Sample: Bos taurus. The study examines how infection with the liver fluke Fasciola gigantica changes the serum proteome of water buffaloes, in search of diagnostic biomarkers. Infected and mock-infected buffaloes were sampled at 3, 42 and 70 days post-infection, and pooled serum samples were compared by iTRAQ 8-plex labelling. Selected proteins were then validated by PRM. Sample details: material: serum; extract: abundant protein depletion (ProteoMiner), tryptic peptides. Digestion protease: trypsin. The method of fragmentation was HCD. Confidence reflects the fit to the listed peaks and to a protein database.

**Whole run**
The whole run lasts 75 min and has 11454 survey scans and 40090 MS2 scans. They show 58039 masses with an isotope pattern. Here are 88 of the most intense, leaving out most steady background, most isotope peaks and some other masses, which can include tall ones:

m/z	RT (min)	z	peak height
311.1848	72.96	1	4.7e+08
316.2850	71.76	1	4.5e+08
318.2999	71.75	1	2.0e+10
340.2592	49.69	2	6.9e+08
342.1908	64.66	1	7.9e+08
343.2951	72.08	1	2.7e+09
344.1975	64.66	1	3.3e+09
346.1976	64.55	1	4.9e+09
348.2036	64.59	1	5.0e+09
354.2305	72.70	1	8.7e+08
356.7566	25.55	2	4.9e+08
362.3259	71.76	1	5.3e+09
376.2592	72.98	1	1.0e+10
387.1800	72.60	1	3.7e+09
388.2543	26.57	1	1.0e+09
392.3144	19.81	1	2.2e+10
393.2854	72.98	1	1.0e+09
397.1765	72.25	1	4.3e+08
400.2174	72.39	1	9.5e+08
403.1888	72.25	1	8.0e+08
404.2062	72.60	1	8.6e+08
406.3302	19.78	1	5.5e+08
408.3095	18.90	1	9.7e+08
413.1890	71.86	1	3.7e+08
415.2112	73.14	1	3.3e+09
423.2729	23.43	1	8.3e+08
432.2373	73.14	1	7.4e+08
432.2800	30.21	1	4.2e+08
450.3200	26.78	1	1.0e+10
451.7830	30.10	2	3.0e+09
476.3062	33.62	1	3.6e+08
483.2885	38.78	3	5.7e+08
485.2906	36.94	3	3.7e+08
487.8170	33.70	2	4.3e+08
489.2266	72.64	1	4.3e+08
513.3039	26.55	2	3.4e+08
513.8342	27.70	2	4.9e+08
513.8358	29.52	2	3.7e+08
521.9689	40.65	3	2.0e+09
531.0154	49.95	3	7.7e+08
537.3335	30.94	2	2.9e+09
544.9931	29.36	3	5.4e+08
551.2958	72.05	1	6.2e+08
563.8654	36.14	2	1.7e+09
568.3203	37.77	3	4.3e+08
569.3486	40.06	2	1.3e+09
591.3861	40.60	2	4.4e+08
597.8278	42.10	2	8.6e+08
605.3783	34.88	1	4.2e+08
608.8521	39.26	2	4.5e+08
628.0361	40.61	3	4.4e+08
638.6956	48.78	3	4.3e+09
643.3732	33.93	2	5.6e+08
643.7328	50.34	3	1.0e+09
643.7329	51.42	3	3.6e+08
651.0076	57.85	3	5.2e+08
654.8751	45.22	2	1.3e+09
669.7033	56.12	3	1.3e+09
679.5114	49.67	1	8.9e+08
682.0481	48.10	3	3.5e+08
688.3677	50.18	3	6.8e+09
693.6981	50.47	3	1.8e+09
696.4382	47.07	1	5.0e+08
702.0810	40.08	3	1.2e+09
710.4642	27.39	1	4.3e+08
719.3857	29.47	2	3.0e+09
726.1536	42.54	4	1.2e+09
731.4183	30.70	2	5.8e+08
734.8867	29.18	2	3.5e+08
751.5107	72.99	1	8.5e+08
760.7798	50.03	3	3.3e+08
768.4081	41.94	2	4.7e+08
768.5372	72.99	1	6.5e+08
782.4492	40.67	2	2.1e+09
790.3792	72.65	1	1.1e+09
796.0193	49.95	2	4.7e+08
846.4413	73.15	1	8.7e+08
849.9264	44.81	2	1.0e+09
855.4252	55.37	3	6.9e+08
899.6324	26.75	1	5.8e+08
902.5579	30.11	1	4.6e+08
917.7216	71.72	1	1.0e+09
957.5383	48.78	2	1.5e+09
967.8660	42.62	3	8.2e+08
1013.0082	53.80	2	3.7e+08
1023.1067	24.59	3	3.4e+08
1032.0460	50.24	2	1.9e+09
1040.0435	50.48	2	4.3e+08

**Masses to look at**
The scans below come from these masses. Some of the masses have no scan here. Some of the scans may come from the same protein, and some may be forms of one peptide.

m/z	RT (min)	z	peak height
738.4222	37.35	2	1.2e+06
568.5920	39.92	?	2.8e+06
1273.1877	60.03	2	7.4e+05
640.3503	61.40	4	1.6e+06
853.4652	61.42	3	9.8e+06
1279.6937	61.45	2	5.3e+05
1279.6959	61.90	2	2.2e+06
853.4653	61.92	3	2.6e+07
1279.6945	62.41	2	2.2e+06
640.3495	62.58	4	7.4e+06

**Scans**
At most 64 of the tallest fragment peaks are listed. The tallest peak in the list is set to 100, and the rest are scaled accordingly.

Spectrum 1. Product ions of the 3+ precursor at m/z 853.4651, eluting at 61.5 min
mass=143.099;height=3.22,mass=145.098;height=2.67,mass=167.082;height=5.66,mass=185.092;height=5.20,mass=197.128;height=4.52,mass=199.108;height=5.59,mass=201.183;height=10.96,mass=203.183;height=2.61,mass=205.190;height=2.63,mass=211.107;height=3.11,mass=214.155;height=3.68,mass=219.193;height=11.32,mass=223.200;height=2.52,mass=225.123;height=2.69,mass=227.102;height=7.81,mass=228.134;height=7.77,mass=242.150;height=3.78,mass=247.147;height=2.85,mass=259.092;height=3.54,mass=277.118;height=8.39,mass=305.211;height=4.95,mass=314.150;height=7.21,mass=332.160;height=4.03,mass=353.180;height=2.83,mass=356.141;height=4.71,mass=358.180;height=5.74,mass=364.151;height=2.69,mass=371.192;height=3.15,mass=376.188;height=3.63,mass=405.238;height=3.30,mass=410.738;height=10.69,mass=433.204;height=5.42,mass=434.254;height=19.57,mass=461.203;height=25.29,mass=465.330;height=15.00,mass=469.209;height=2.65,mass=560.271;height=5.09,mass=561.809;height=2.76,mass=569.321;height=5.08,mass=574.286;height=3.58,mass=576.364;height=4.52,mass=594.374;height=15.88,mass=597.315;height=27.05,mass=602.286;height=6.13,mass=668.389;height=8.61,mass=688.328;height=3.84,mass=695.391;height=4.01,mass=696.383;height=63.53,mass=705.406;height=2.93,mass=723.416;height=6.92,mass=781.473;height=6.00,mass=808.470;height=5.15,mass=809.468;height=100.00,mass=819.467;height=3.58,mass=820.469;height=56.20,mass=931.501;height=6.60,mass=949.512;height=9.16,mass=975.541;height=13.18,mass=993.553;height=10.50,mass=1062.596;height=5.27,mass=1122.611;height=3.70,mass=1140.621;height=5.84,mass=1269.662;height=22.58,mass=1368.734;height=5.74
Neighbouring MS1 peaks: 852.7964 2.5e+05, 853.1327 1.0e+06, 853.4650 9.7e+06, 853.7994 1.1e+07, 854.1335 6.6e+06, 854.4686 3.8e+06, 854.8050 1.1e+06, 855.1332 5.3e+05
Marked peaks:
| m/z | ion |
|---|---|
| 809.468 | b4 |
| 696.383 | b3 |
| 820.469 | y4 |
| 597.315 | b2 |
| 461.203 | internal PSFE |
| 1269.662 | b8 |
| 434.254 | b1 |
| 594.374 | y2 |
| 975.541 | b6-H2O |
| 410.738 | y4++ |
| 993.553 | b6 |
| 949.512 | y5 |
| 668.389 | a3 |
| 277.118 | internal FE |
| 227.102 | internal EP |
| 228.134 | internal VQ |
| 314.150 | internal PSF-H2O |
| 723.416 | y3 |
| 931.501 | y5-H2O |
| 781.473 | a4 |
| 1140.621 | b7 |
| 1368.734 | b9 |
| 167.082 | internal PS-H2O |
| 199.108 | internal EP-CO |
| 1062.596 | y6 |
| 185.092 | internal PS |
| 560.271 | internal PSFEV |
| 569.321 | a2 |
| 305.211 | cleaved tag |
| 356.141 | internal EPE |
| 576.364 | y2-H2O |
| 332.160 | internal PSF |
| 688.328 | internal PSFEVQ |
| 242.150 | internal QL |
| 1122.611 | b7-H2O |
| 214.155 | internal QL-CO |
| 376.188 | internal FEV |
| 371.192 | internal QLE |
| 705.406 | y3-H2O |
| 353.180 | internal QLE-H2O |
| 364.151 | internal SFE |
Peptide: [+304.2054]-EYVLPSFEVQLEPEE[+14.0157]K[+304.2054] (90%)

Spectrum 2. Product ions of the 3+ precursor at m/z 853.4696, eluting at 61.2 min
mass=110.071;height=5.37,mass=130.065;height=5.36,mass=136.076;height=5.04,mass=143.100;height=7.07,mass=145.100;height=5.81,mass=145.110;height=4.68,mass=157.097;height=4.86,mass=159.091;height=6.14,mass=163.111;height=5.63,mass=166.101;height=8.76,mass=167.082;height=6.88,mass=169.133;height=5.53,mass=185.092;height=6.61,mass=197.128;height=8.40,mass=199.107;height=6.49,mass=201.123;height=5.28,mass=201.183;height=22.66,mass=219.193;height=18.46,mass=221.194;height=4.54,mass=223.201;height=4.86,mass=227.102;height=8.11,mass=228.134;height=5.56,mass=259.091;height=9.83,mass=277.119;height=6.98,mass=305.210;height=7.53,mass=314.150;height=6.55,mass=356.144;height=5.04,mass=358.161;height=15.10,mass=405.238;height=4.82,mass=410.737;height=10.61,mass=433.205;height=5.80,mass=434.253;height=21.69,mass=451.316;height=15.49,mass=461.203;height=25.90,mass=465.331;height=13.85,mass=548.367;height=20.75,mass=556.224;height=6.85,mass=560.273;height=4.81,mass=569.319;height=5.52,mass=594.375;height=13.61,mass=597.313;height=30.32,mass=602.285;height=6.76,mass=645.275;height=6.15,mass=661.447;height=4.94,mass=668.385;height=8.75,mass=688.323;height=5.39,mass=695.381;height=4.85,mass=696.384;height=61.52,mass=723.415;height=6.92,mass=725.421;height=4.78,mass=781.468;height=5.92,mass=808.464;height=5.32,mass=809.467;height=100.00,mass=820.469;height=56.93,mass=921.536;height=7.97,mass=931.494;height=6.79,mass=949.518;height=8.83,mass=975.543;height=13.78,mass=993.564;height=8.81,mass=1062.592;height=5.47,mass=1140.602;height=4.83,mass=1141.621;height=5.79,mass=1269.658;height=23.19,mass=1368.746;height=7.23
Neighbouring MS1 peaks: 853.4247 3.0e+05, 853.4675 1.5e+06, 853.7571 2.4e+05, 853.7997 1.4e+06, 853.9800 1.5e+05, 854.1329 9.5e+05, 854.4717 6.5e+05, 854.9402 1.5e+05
Same precursor as scan 1 and at about the same time. The peaks in common include scan 1's b4, b8, y2, y3, y4, y4++, y5 and y6.
Marked peaks:
| m/z | ion |
|---|---|
| 809.467 | b4 |
| 696.384 | b3 |
| 820.469 | y4 |
| 597.313 | b2 |
| 461.203 | internal PSFE |
| 1269.658 | b8 |
| 434.253 | b1 |
| 451.316 | y1 |
| 975.543 | b6-H2O |
| 594.375 | y2 |
| 410.737 | y4++ |
| 949.518 | y5 |
| 668.385 | a3 |
| 227.102 | internal EP |
| 305.210 | cleaved tag |
| 277.119 | internal FE |
| 723.415 | y3 |
| 167.082 | internal PS-H2O |
| 931.494 | y5-H2O |
| 185.092 | internal PS |
| 199.107 | internal EP-CO |
| 781.468 | a4 |
| 228.134 | internal VQ |
| 569.319 | a2 |
| 1062.592 | y6 |
| 688.323 | internal PSFEVQ |
| 356.144 | internal EPE |
| 136.076 | immonium Y |
| 157.097 | internal PS-CO |
Peptide: [+304.2054]-EYVLPSFEVQLEPEE[+14.0157]K[+304.2054] (90%)

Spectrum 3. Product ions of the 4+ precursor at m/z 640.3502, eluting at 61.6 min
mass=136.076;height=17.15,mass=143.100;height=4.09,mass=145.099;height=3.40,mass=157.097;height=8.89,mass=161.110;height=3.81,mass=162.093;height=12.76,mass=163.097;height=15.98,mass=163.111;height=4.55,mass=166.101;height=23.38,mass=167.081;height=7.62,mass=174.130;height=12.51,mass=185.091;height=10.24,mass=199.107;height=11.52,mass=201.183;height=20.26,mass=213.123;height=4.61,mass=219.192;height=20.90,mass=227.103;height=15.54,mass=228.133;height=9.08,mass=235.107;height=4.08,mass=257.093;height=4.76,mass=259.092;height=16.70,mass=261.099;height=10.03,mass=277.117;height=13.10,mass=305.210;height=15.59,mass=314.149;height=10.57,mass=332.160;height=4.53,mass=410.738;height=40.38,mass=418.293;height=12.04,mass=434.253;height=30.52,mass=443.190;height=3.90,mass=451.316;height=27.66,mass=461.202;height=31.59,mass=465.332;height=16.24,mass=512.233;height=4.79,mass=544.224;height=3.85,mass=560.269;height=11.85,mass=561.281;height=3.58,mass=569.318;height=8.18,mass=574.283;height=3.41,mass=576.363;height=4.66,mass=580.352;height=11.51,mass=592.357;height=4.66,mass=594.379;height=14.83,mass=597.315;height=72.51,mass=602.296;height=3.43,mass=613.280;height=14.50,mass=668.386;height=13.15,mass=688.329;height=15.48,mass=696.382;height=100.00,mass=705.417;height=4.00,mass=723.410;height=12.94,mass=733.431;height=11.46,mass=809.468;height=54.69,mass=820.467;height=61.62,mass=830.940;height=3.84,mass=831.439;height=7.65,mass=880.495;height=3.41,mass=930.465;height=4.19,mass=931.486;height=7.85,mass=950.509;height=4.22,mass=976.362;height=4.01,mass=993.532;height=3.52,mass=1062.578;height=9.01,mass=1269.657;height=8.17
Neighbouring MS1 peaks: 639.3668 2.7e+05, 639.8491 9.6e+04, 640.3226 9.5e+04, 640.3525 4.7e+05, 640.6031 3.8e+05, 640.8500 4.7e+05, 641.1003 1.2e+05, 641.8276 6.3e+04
Same neutral mass as scan 1, in a different charge state and at about the same time. The peaks in common include that scan's b3, b4, b8, y2, y3, y4, y4++ and y6.
Marked peaks:
| m/z | ion |
|---|---|
| 696.382 | b3 |
| 597.315 | b2 |
| 820.467 | y4 |
| 809.468 | b4 |
| 410.738 | y4++ |
| 461.202 | internal PSFE |
| 434.253 | b1 |
| 451.316 | y1 |
| 136.076 | immonium Y |
| 305.210 | cleaved tag |
| 227.103 | internal EP |
| 688.329 | internal PSFEVQ |
| 594.379 | y2 |
| 668.386 | a3 |
| 277.117 | internal FE |
| 723.410 | y3 |
| 560.269 | internal PSFEV |
| 199.107 | internal EP-CO |
| 314.149 | internal PSF-H2O |
| 185.091 | internal PS |
| 228.133 | internal VQ |
| 1062.578 | y6 |
| 157.097 | internal PS-CO |
| 569.318 | a2 |
| 1269.657 | b8 |
| 931.486 | y5-H2O |
| 167.081 | internal PS-H2O |
| 576.363 | y2-H2O |
| 332.160 | internal PSF |
| 235.107 | internal SF |
Peptide: [+304.2054]-EYVLPSFEVQLEPEE[+14.0157]K[+304.2054] (85%)

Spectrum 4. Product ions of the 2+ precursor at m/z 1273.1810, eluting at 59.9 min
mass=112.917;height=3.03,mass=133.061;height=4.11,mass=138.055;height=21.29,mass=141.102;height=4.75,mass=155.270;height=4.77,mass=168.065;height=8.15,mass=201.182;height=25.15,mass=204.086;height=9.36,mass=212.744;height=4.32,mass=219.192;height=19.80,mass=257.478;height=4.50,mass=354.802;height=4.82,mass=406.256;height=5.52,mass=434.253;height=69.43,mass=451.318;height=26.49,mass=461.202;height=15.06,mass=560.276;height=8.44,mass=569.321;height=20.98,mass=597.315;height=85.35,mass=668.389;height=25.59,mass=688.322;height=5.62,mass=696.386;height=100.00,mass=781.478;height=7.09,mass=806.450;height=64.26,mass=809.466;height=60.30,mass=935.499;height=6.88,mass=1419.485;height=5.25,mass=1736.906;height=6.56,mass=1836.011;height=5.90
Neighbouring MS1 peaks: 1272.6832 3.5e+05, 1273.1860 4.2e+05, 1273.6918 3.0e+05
Marked peaks:
| m/z | ion |
|---|---|
| 696.386 | b3 |
| 597.315 | b2 |
| 434.253 | b1 |
| 806.450 | y4 |
| 809.466 | b4 |
| 451.318 | y1 |
| 668.389 | a3 |
| 569.321 | a2 |
| 461.202 | internal PSFE |
| 935.499 | y5 |
| 688.322 | internal PSFEVQ |
| 406.256 | a1 |
Peptide: [+304.2054]-EYVLPSFEVQLEPEEK[+304.2054] at M+1 (65%); alternatively [+304.2054]-EYVLPSFEVQ[+0.9840]LEPEEK[+304.2054] (25%)
The extra dalton could be deamidation or an isotope peak.

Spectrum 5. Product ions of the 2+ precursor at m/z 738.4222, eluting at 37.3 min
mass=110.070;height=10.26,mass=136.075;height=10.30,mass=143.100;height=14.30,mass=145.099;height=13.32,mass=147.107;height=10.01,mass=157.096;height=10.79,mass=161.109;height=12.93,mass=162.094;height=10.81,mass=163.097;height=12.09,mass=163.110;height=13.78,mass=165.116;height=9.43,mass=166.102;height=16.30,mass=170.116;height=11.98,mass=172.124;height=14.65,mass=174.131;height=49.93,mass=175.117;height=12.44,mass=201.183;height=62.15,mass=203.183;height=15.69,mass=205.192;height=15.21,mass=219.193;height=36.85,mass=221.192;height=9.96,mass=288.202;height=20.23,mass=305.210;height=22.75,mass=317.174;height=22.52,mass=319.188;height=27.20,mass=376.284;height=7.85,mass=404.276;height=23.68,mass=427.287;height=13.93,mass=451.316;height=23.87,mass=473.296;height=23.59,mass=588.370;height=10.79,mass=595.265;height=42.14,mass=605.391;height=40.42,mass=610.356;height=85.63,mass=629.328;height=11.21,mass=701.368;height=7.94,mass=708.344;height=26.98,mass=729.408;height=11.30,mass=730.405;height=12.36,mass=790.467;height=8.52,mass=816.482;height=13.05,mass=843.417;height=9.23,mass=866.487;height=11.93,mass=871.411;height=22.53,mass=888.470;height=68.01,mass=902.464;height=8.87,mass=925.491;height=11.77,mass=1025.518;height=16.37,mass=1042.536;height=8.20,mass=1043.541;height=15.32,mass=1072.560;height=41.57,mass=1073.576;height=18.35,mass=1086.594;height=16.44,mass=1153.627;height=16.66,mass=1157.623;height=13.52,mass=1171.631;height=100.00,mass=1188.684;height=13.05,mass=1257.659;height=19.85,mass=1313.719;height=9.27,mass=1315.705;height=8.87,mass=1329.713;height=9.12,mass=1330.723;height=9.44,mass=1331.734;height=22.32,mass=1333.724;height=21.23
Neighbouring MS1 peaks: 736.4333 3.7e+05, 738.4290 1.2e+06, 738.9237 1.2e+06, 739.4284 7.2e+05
Marked peaks:
| m/z | ion |
|---|---|
| 888.470 | b5 |
| 1072.560 | y6 |
| 708.344 | y3-NH3 |
| 451.316 | y1 |
| 404.276 | b1 |
| 305.210 | cleaved tag |
| 1025.518 | b6 |
| 925.491 | y5 |
| 729.408 | parent-H2O++ |
| 588.370 | y2 |
| 110.070 | immonium H |
| 376.284 | a1 |
Peptide: [+304.2054]-VFTVDHK[+304.2054] with a sodium ion in place of a proton (+21.982 Da) (unlocalised) (90%)

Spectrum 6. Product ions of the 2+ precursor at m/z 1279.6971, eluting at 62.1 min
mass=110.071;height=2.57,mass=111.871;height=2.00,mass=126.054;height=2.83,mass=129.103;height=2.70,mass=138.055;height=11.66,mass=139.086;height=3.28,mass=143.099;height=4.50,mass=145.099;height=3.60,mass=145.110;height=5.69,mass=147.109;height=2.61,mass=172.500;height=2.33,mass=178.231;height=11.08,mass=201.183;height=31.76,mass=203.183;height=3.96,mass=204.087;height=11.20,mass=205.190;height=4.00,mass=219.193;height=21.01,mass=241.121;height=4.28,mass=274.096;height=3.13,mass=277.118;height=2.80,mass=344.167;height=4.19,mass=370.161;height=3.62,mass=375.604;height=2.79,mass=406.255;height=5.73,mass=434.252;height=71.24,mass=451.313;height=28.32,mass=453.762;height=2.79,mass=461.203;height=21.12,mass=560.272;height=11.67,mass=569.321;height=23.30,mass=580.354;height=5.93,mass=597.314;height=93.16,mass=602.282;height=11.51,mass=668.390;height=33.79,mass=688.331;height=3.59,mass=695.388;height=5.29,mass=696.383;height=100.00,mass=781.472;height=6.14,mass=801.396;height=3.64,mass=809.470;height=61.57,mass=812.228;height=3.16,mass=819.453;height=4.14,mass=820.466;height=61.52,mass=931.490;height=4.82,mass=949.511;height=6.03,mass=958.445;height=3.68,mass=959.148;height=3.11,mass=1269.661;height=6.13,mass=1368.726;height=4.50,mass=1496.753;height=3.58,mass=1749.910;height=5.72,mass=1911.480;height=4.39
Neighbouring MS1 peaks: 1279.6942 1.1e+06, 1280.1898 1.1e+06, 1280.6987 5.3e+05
The same neutral mass as scan 1, in a different charge state. A modification may sit on another residue here, which would move the fragments between the two sites. The peaks in common include that scan's b1, b2, b3, b4, b8, b9, y4 and y5.
Marked peaks:
| m/z | ion |
|---|---|
| 696.383 | b3 |
| 597.314 | b2 |
| 434.252 | b1 |
| 809.470 | b4 |
| 820.466 | y4 |
| 668.390 | a3 |
| 451.313 | y1 |
| 569.321 | a2 |
| 461.203 | internal PSFE |
| 560.272 | internal PSFEV |
| 781.472 | a4 |
| 1269.661 | b8 |
| 949.511 | y5 |
| 580.354 | y2 |
| 406.255 | a1 |
| 1749.910 | y12 |
| 931.490 | y5-H2O |
| 1368.726 | b9 |
| 370.161 | internal EPE[+14.0157] |
| 277.118 | internal FE |
Peptide: [+304.2054]-EYVLPSFEVQLEPE[+14.0157]EK[+304.2054] (85%)

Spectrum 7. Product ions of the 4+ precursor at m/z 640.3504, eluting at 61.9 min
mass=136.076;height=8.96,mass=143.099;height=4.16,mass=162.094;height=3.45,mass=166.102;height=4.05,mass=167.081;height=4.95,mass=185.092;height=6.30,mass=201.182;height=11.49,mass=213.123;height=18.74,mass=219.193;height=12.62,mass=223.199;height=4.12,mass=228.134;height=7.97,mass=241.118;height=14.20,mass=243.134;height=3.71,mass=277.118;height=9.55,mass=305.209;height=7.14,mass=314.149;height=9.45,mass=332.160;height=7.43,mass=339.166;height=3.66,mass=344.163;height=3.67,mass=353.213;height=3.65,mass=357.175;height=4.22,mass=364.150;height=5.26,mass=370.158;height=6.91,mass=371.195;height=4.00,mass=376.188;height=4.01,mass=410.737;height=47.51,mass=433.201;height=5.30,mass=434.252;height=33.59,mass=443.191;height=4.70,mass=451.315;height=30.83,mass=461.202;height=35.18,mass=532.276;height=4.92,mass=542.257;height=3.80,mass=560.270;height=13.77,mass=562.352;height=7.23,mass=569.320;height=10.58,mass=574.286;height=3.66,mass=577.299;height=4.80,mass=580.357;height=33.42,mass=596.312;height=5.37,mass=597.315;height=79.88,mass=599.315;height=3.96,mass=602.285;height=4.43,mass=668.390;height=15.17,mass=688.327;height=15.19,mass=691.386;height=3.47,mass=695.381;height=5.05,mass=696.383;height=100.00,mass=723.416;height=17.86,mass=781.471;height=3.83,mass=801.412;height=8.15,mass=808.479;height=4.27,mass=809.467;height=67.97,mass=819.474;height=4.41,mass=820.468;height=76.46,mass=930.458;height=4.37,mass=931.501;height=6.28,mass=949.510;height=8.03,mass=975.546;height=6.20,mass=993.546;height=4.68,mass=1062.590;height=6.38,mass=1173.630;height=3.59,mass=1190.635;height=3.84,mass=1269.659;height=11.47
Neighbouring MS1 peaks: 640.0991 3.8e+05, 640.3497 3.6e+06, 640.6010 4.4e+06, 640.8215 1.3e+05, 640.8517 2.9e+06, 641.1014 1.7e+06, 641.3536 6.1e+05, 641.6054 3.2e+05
Same precursor as scan 3 and at about the same time. A modification may sit on another residue here, which would move the fragments between the two sites. Shared peaks include scan 3's b3, b4, b8, y1, y3, y4, y4++ and y6.
Marked peaks:
| m/z | ion |
|---|---|
| 696.383 | b3 |
| 597.315 | b2 |
| 820.468 | y4 |
| 809.467 | b4 |
| 410.737 | y4++ |
| 461.202 | internal PSFE |
| 434.252 | b1 |
| 580.357 | y2 |
| 451.315 | y1 |
| 213.123 | internal PE[+14.0157]-CO |
| 723.416 | y3 |
| 688.327 | internal PSFEVQ |
| 668.390 | a3 |
| 241.118 | internal PE[+14.0157] |
| 560.270 | internal PSFEV |
| 1269.659 | b8 |
| 569.320 | a2 |
| 277.118 | internal FE |
| 314.149 | internal PSF-H2O |
| 136.076 | immonium Y |
| 949.510 | y5 |
| 228.134 | internal VQ |
| 332.160 | internal PSF |
| 562.352 | y2-H2O |
| 305.209 | cleaved tag |
| 370.158 | internal EPE[+14.0157] |
| 1062.590 | y6 |
| 185.092 | internal PS |
| 931.501 | y5-H2O |
| 975.546 | b6-H2O |
| 364.150 | internal SFE |
| 167.081 | internal PS-H2O |
| 993.546 | b6 |
| 357.175 | internal EVQ |
| 376.188 | internal FEV |
| 781.471 | a4 |
| 243.134 | internal LE |
| 339.166 | internal EVQ-H2O |
| 1173.630 | y7-NH3 |
Peptide: [+304.2054]-EYVLPSFEVQLEPE[+14.0157]EK[+304.2054] (90%)

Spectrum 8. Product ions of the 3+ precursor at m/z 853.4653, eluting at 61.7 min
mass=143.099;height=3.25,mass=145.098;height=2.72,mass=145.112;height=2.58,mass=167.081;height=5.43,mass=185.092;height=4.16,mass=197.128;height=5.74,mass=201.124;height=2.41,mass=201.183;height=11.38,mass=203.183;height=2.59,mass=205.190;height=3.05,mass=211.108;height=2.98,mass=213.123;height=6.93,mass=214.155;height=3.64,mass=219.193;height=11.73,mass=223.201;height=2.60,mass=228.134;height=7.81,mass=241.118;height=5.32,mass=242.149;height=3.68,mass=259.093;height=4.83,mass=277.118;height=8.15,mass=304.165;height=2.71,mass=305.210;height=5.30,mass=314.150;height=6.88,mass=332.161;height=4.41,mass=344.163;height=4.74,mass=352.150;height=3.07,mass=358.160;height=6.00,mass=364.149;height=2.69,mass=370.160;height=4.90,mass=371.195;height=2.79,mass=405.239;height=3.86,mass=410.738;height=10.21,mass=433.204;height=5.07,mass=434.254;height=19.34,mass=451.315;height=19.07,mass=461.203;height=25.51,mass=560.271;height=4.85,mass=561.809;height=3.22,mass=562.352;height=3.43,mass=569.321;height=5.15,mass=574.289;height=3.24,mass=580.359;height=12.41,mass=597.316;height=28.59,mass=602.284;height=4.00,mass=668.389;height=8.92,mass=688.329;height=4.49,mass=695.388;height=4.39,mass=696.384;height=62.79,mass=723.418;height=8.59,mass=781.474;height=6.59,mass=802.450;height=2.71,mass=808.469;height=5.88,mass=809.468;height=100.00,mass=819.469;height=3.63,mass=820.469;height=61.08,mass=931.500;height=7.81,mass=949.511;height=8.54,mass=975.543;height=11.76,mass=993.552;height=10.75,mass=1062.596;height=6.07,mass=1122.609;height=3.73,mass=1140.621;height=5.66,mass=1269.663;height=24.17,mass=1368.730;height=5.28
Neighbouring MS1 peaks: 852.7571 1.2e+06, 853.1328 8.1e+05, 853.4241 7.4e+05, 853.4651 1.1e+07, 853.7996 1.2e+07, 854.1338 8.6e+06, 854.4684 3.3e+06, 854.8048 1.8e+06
The same precursor as scan 1 and at about the same time. A modification may sit on another residue here, which would move the fragments between the two sites. The peaks in common include scan 1's b7, b8, b9, y3, y4, y4++, y5 and y6.
Marked peaks:
| m/z | ion |
|---|---|
| 809.468 | b4 |
| 696.384 | b3 |
| 820.469 | y4 |
| 597.316 | b2 |
| 461.203 | internal PSFE |
| 1269.663 | b8 |
| 434.254 | b1 |
| 451.315 | y1 |
| 580.359 | y2 |
| 975.543 | b6-H2O |
| 993.552 | b6 |
| 410.738 | y4++ |
| 668.389 | a3 |
| 723.418 | y3 |
| 949.511 | y5 |
| 277.118 | internal FE |
| 931.500 | y5-H2O |
| 228.134 | internal VQ |
| 213.123 | internal PE[+14.0157]-CO |
| 314.150 | internal PSF-H2O |
| 781.474 | a4 |
| 1062.596 | y6 |
| 1140.621 | b7 |
| 167.081 | internal PS-H2O |
| 241.118 | internal PE[+14.0157] |
| 305.210 | cleaved tag |
| 1368.730 | b9 |
| 569.321 | a2 |
| 370.160 | internal EPE[+14.0157] |
| 560.271 | internal PSFEV |
| 688.329 | internal PSFEVQ |
| 332.161 | internal PSF |
| 185.092 | internal PS |
| 1122.609 | b7-H2O |
| 242.149 | internal QL |
| 214.155 | internal QL-CO |
| 562.352 | y2-H2O |
| 352.150 | internal EPE[+14.0157]-H2O |
| 364.149 | internal SFE |
Peptide: [+304.2054]-EYVLPSFEVQLEPE[+14.0157]EK[+304.2054] (90%)

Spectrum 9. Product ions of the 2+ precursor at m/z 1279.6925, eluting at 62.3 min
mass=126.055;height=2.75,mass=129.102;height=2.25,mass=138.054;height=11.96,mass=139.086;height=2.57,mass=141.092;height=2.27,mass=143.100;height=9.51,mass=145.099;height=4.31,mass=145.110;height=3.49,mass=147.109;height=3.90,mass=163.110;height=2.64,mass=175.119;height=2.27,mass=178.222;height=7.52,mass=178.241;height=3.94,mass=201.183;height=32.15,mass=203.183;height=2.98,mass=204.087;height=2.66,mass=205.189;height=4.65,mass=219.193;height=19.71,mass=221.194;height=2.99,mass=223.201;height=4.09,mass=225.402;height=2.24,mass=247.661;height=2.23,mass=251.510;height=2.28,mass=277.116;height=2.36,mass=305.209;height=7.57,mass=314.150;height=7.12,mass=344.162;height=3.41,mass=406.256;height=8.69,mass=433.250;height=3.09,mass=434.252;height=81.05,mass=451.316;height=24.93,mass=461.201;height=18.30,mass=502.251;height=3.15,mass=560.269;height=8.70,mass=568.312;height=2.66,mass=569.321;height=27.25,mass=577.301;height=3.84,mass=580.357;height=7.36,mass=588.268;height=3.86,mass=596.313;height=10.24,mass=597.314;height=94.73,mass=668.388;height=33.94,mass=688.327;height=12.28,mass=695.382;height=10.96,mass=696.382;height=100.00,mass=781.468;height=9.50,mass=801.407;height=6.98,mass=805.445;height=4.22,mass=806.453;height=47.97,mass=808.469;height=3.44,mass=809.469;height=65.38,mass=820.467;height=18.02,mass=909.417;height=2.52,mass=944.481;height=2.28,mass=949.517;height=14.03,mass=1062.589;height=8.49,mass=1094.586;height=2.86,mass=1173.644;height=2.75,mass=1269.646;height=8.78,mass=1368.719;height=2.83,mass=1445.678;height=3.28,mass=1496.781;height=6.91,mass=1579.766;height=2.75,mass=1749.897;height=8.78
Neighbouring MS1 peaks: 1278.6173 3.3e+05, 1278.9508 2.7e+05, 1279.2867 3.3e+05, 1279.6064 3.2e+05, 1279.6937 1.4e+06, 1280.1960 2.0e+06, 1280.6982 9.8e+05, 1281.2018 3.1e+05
Same neutral mass as scan 3, in a different charge state. A modification may sit on another residue here, which would move the fragments between the two sites. The peaks in common include that scan's b1, b2, b3, b4, b8, y1 and y6.
Marked peaks:
| m/z | ion |
|---|---|
| 696.382 | b3 |
| 597.314 | b2 |
| 434.252 | b1 |
| 809.469 | b4 |
| 806.453 | y4 |
| 668.388 | a3 |
| 569.321 | a2 |
| 451.316 | y1 |
| 461.201 | internal PSFE |
| 949.517 | y5 |
| 688.327 | internal PSFEVQ |
| 781.468 | a4 |
| 1749.897 | y12 |
| 1269.646 | b8 |
| 560.269 | internal PSFEV |
| 406.256 | a1 |
| 1062.589 | y6 |
| 305.209 | cleaved tag |
| 580.357 | y2 |
| 1496.781 | b10 |
| 1368.719 | b9 |
| 277.116 | internal FE |
Peptide: [+304.2054]-EYVLPSFEVQLE[+14.0157]PEEK[+304.2054] (75%); alternatively [+304.2054]-EYVLPSFEVQLEPE[+14.0157]EK[+304.2054] (15%)
The site of the modification is ambiguous.

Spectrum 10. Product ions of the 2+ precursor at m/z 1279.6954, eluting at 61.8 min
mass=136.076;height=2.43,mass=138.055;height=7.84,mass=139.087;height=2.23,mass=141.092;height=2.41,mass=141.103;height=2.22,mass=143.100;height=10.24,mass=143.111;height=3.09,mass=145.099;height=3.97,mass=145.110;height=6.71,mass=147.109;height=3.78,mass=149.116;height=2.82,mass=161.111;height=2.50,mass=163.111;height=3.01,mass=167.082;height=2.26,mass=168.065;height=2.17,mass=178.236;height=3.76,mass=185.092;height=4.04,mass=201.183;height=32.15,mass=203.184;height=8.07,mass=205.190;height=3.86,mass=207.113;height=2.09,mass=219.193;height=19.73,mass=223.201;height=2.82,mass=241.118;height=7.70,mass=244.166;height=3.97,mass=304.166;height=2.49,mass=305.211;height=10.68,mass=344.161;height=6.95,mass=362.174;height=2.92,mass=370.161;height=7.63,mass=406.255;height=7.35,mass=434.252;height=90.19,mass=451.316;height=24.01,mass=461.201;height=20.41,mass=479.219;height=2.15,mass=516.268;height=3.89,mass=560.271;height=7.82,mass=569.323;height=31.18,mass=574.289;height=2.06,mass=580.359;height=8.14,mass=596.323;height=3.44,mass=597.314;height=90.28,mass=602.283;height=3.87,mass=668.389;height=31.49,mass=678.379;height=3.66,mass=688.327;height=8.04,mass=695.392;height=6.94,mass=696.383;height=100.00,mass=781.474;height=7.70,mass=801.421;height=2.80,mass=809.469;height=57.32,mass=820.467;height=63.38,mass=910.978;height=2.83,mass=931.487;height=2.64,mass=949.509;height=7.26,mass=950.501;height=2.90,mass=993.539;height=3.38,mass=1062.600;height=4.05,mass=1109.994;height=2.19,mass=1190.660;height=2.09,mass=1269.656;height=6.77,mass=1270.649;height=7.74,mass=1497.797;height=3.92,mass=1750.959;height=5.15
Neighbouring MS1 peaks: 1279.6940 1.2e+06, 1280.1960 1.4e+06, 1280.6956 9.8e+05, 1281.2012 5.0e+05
The same neutral mass as scan 8, at another charge and at about the same time. The peaks in common include that scan's b4, b6, b8, y1, y2, y4, y5 and y6.
Marked peaks:
| m/z | ion |
|---|---|
| 696.383 | b3 |
| 597.314 | b2 |
| 434.252 | b1 |
| 820.467 | y4 |
| 809.469 | b4 |
| 668.389 | a3 |
| 569.323 | a2 |
| 451.316 | y1 |
| 461.201 | internal PSFE |
| 305.211 | cleaved tag |
| 580.359 | y2 |
| 688.327 | internal PSFEVQ |
| 560.271 | internal PSFEV |
| 1270.649 | b8 isotope |
| 241.118 | internal PE[+14.0157] |
| 781.474 | a4 |
| 370.161 | internal EPE[+14.0157] |
| 406.255 | a1 |
| 949.509 | y5 |
| 1269.656 | b8 |
| 1062.600 | y6 |
| 185.092 | internal PS |
| 678.379 | b3-H2O |
| 993.539 | b6 |
| 931.487 | y5-H2O |
| 136.076 | immonium Y |
| 167.082 | internal PS-H2O |
| 1190.660 | y7 |
Peptide: [+304.2054]-EYVLPSFEVQLEPE[+14.0157]EK[+304.2054] (85%)

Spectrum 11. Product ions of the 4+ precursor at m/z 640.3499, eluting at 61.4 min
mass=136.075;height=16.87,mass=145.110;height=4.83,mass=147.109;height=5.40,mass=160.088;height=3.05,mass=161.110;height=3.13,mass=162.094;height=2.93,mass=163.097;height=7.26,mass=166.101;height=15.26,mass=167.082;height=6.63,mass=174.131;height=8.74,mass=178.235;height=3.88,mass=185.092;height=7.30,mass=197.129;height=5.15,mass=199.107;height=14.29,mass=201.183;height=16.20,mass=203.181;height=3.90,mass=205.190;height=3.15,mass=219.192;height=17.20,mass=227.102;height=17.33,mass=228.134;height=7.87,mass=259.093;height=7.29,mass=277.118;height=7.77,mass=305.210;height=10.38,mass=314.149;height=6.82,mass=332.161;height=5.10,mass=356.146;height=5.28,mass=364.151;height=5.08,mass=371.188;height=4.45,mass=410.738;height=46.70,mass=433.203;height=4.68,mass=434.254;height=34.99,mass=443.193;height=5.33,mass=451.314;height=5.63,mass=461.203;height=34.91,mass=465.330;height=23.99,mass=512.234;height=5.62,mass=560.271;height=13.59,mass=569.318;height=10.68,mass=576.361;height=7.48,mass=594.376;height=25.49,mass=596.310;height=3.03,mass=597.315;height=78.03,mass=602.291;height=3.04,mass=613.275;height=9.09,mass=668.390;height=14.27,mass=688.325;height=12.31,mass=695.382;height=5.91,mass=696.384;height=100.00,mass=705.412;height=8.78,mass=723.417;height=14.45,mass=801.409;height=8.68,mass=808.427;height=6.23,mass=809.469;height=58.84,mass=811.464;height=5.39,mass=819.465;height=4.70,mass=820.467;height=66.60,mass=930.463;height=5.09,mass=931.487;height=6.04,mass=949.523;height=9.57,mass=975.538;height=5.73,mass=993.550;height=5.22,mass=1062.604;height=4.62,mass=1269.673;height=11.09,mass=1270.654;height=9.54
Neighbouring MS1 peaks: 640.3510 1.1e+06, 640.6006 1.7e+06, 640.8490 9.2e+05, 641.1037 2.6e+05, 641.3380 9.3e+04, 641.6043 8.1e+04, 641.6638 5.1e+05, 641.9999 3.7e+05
The same precursor as scan 3 and at about the same time. The peaks in common include scan 3's b3, b4, b8, y1, y2, y3, y4 and y4++.
Marked peaks:
| m/z | ion |
|---|---|
| 696.384 | b3 |
| 597.315 | b2 |
| 820.467 | y4 |
| 809.469 | b4 |
| 410.738 | y4++ |
| 434.254 | b1 |
| 461.203 | internal PSFE |
| 594.376 | y2 |
| 227.102 | internal EP |
| 136.075 | immonium Y |
| 723.417 | y3 |
| 199.107 | internal EP-CO |
| 668.390 | a3 |
| 560.271 | internal PSFEV |
| 688.325 | internal PSFEVQ |
| 1269.673 | b8 |
| 569.318 | a2 |
| 305.210 | cleaved tag |
| 949.523 | y5 |
| 705.412 | y3-H2O |
| 228.134 | internal VQ |
| 277.118 | internal FE |
| 576.361 | y2-H2O |
| 185.092 | internal PS |
| 314.149 | internal PSF-H2O |
| 167.082 | internal PS-H2O |
| 931.487 | y5-H2O |
| 975.538 | b6-H2O |
| 451.314 | y1 |
| 356.146 | internal EPE |
| 993.550 | b6 |
| 332.161 | internal PSF |
| 364.151 | internal SFE |
| 1062.604 | y6 |
Peptide: [+304.2054]-EYVLPSFEVQLEPEE[+14.0157]K[+304.2054] (90%)

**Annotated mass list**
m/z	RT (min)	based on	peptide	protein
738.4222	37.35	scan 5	[+304.2054]-VFTVDHK[+304.2054] plus a sodium ion in place of a proton (+21.982 Da), site not determined	C3
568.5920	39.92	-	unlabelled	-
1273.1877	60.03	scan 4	[+304.2054]-EYVLPSFEVQLEPEEK[+304.2054] at M+1 (uncertain)	C3
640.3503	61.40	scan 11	[+304.2054]-EYVLPSFEVQLEPEE[+14.0157]K[+304.2054]	C3
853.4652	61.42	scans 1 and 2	[+304.2054]-EYVLPSFEVQLEPEE[+14.0157]K[+304.2054]	C3
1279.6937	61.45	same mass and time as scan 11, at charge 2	[+304.2054]-EYVLPSFEVQLEPEE[+14.0157]K[+304.2054]	C3
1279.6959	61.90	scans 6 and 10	[+304.2054]-EYVLPSFEVQLEPE[+14.0157]EK[+304.2054]	C3
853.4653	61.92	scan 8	[+304.2054]-EYVLPSFEVQLEPE[+14.0157]EK[+304.2054]	C3
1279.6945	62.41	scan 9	[+304.2054]-EYVLPSFEVQLE[+14.0157]PEEK[+304.2054] (site uncertain)	C3
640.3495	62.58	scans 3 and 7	[+304.2054]-EYVLPSFEVQLEPE[+14.0157]EK[+304.2054]	C3

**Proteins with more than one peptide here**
- Scans 1, 2, 3, 4, 5, 6, 7, 8, 9, 10 and 11: 2 peptides of Complement C3 (C3, Q2UVX4, Bos taurus). These scans cover residues 148-154 and 225-240 of its 1661 residues.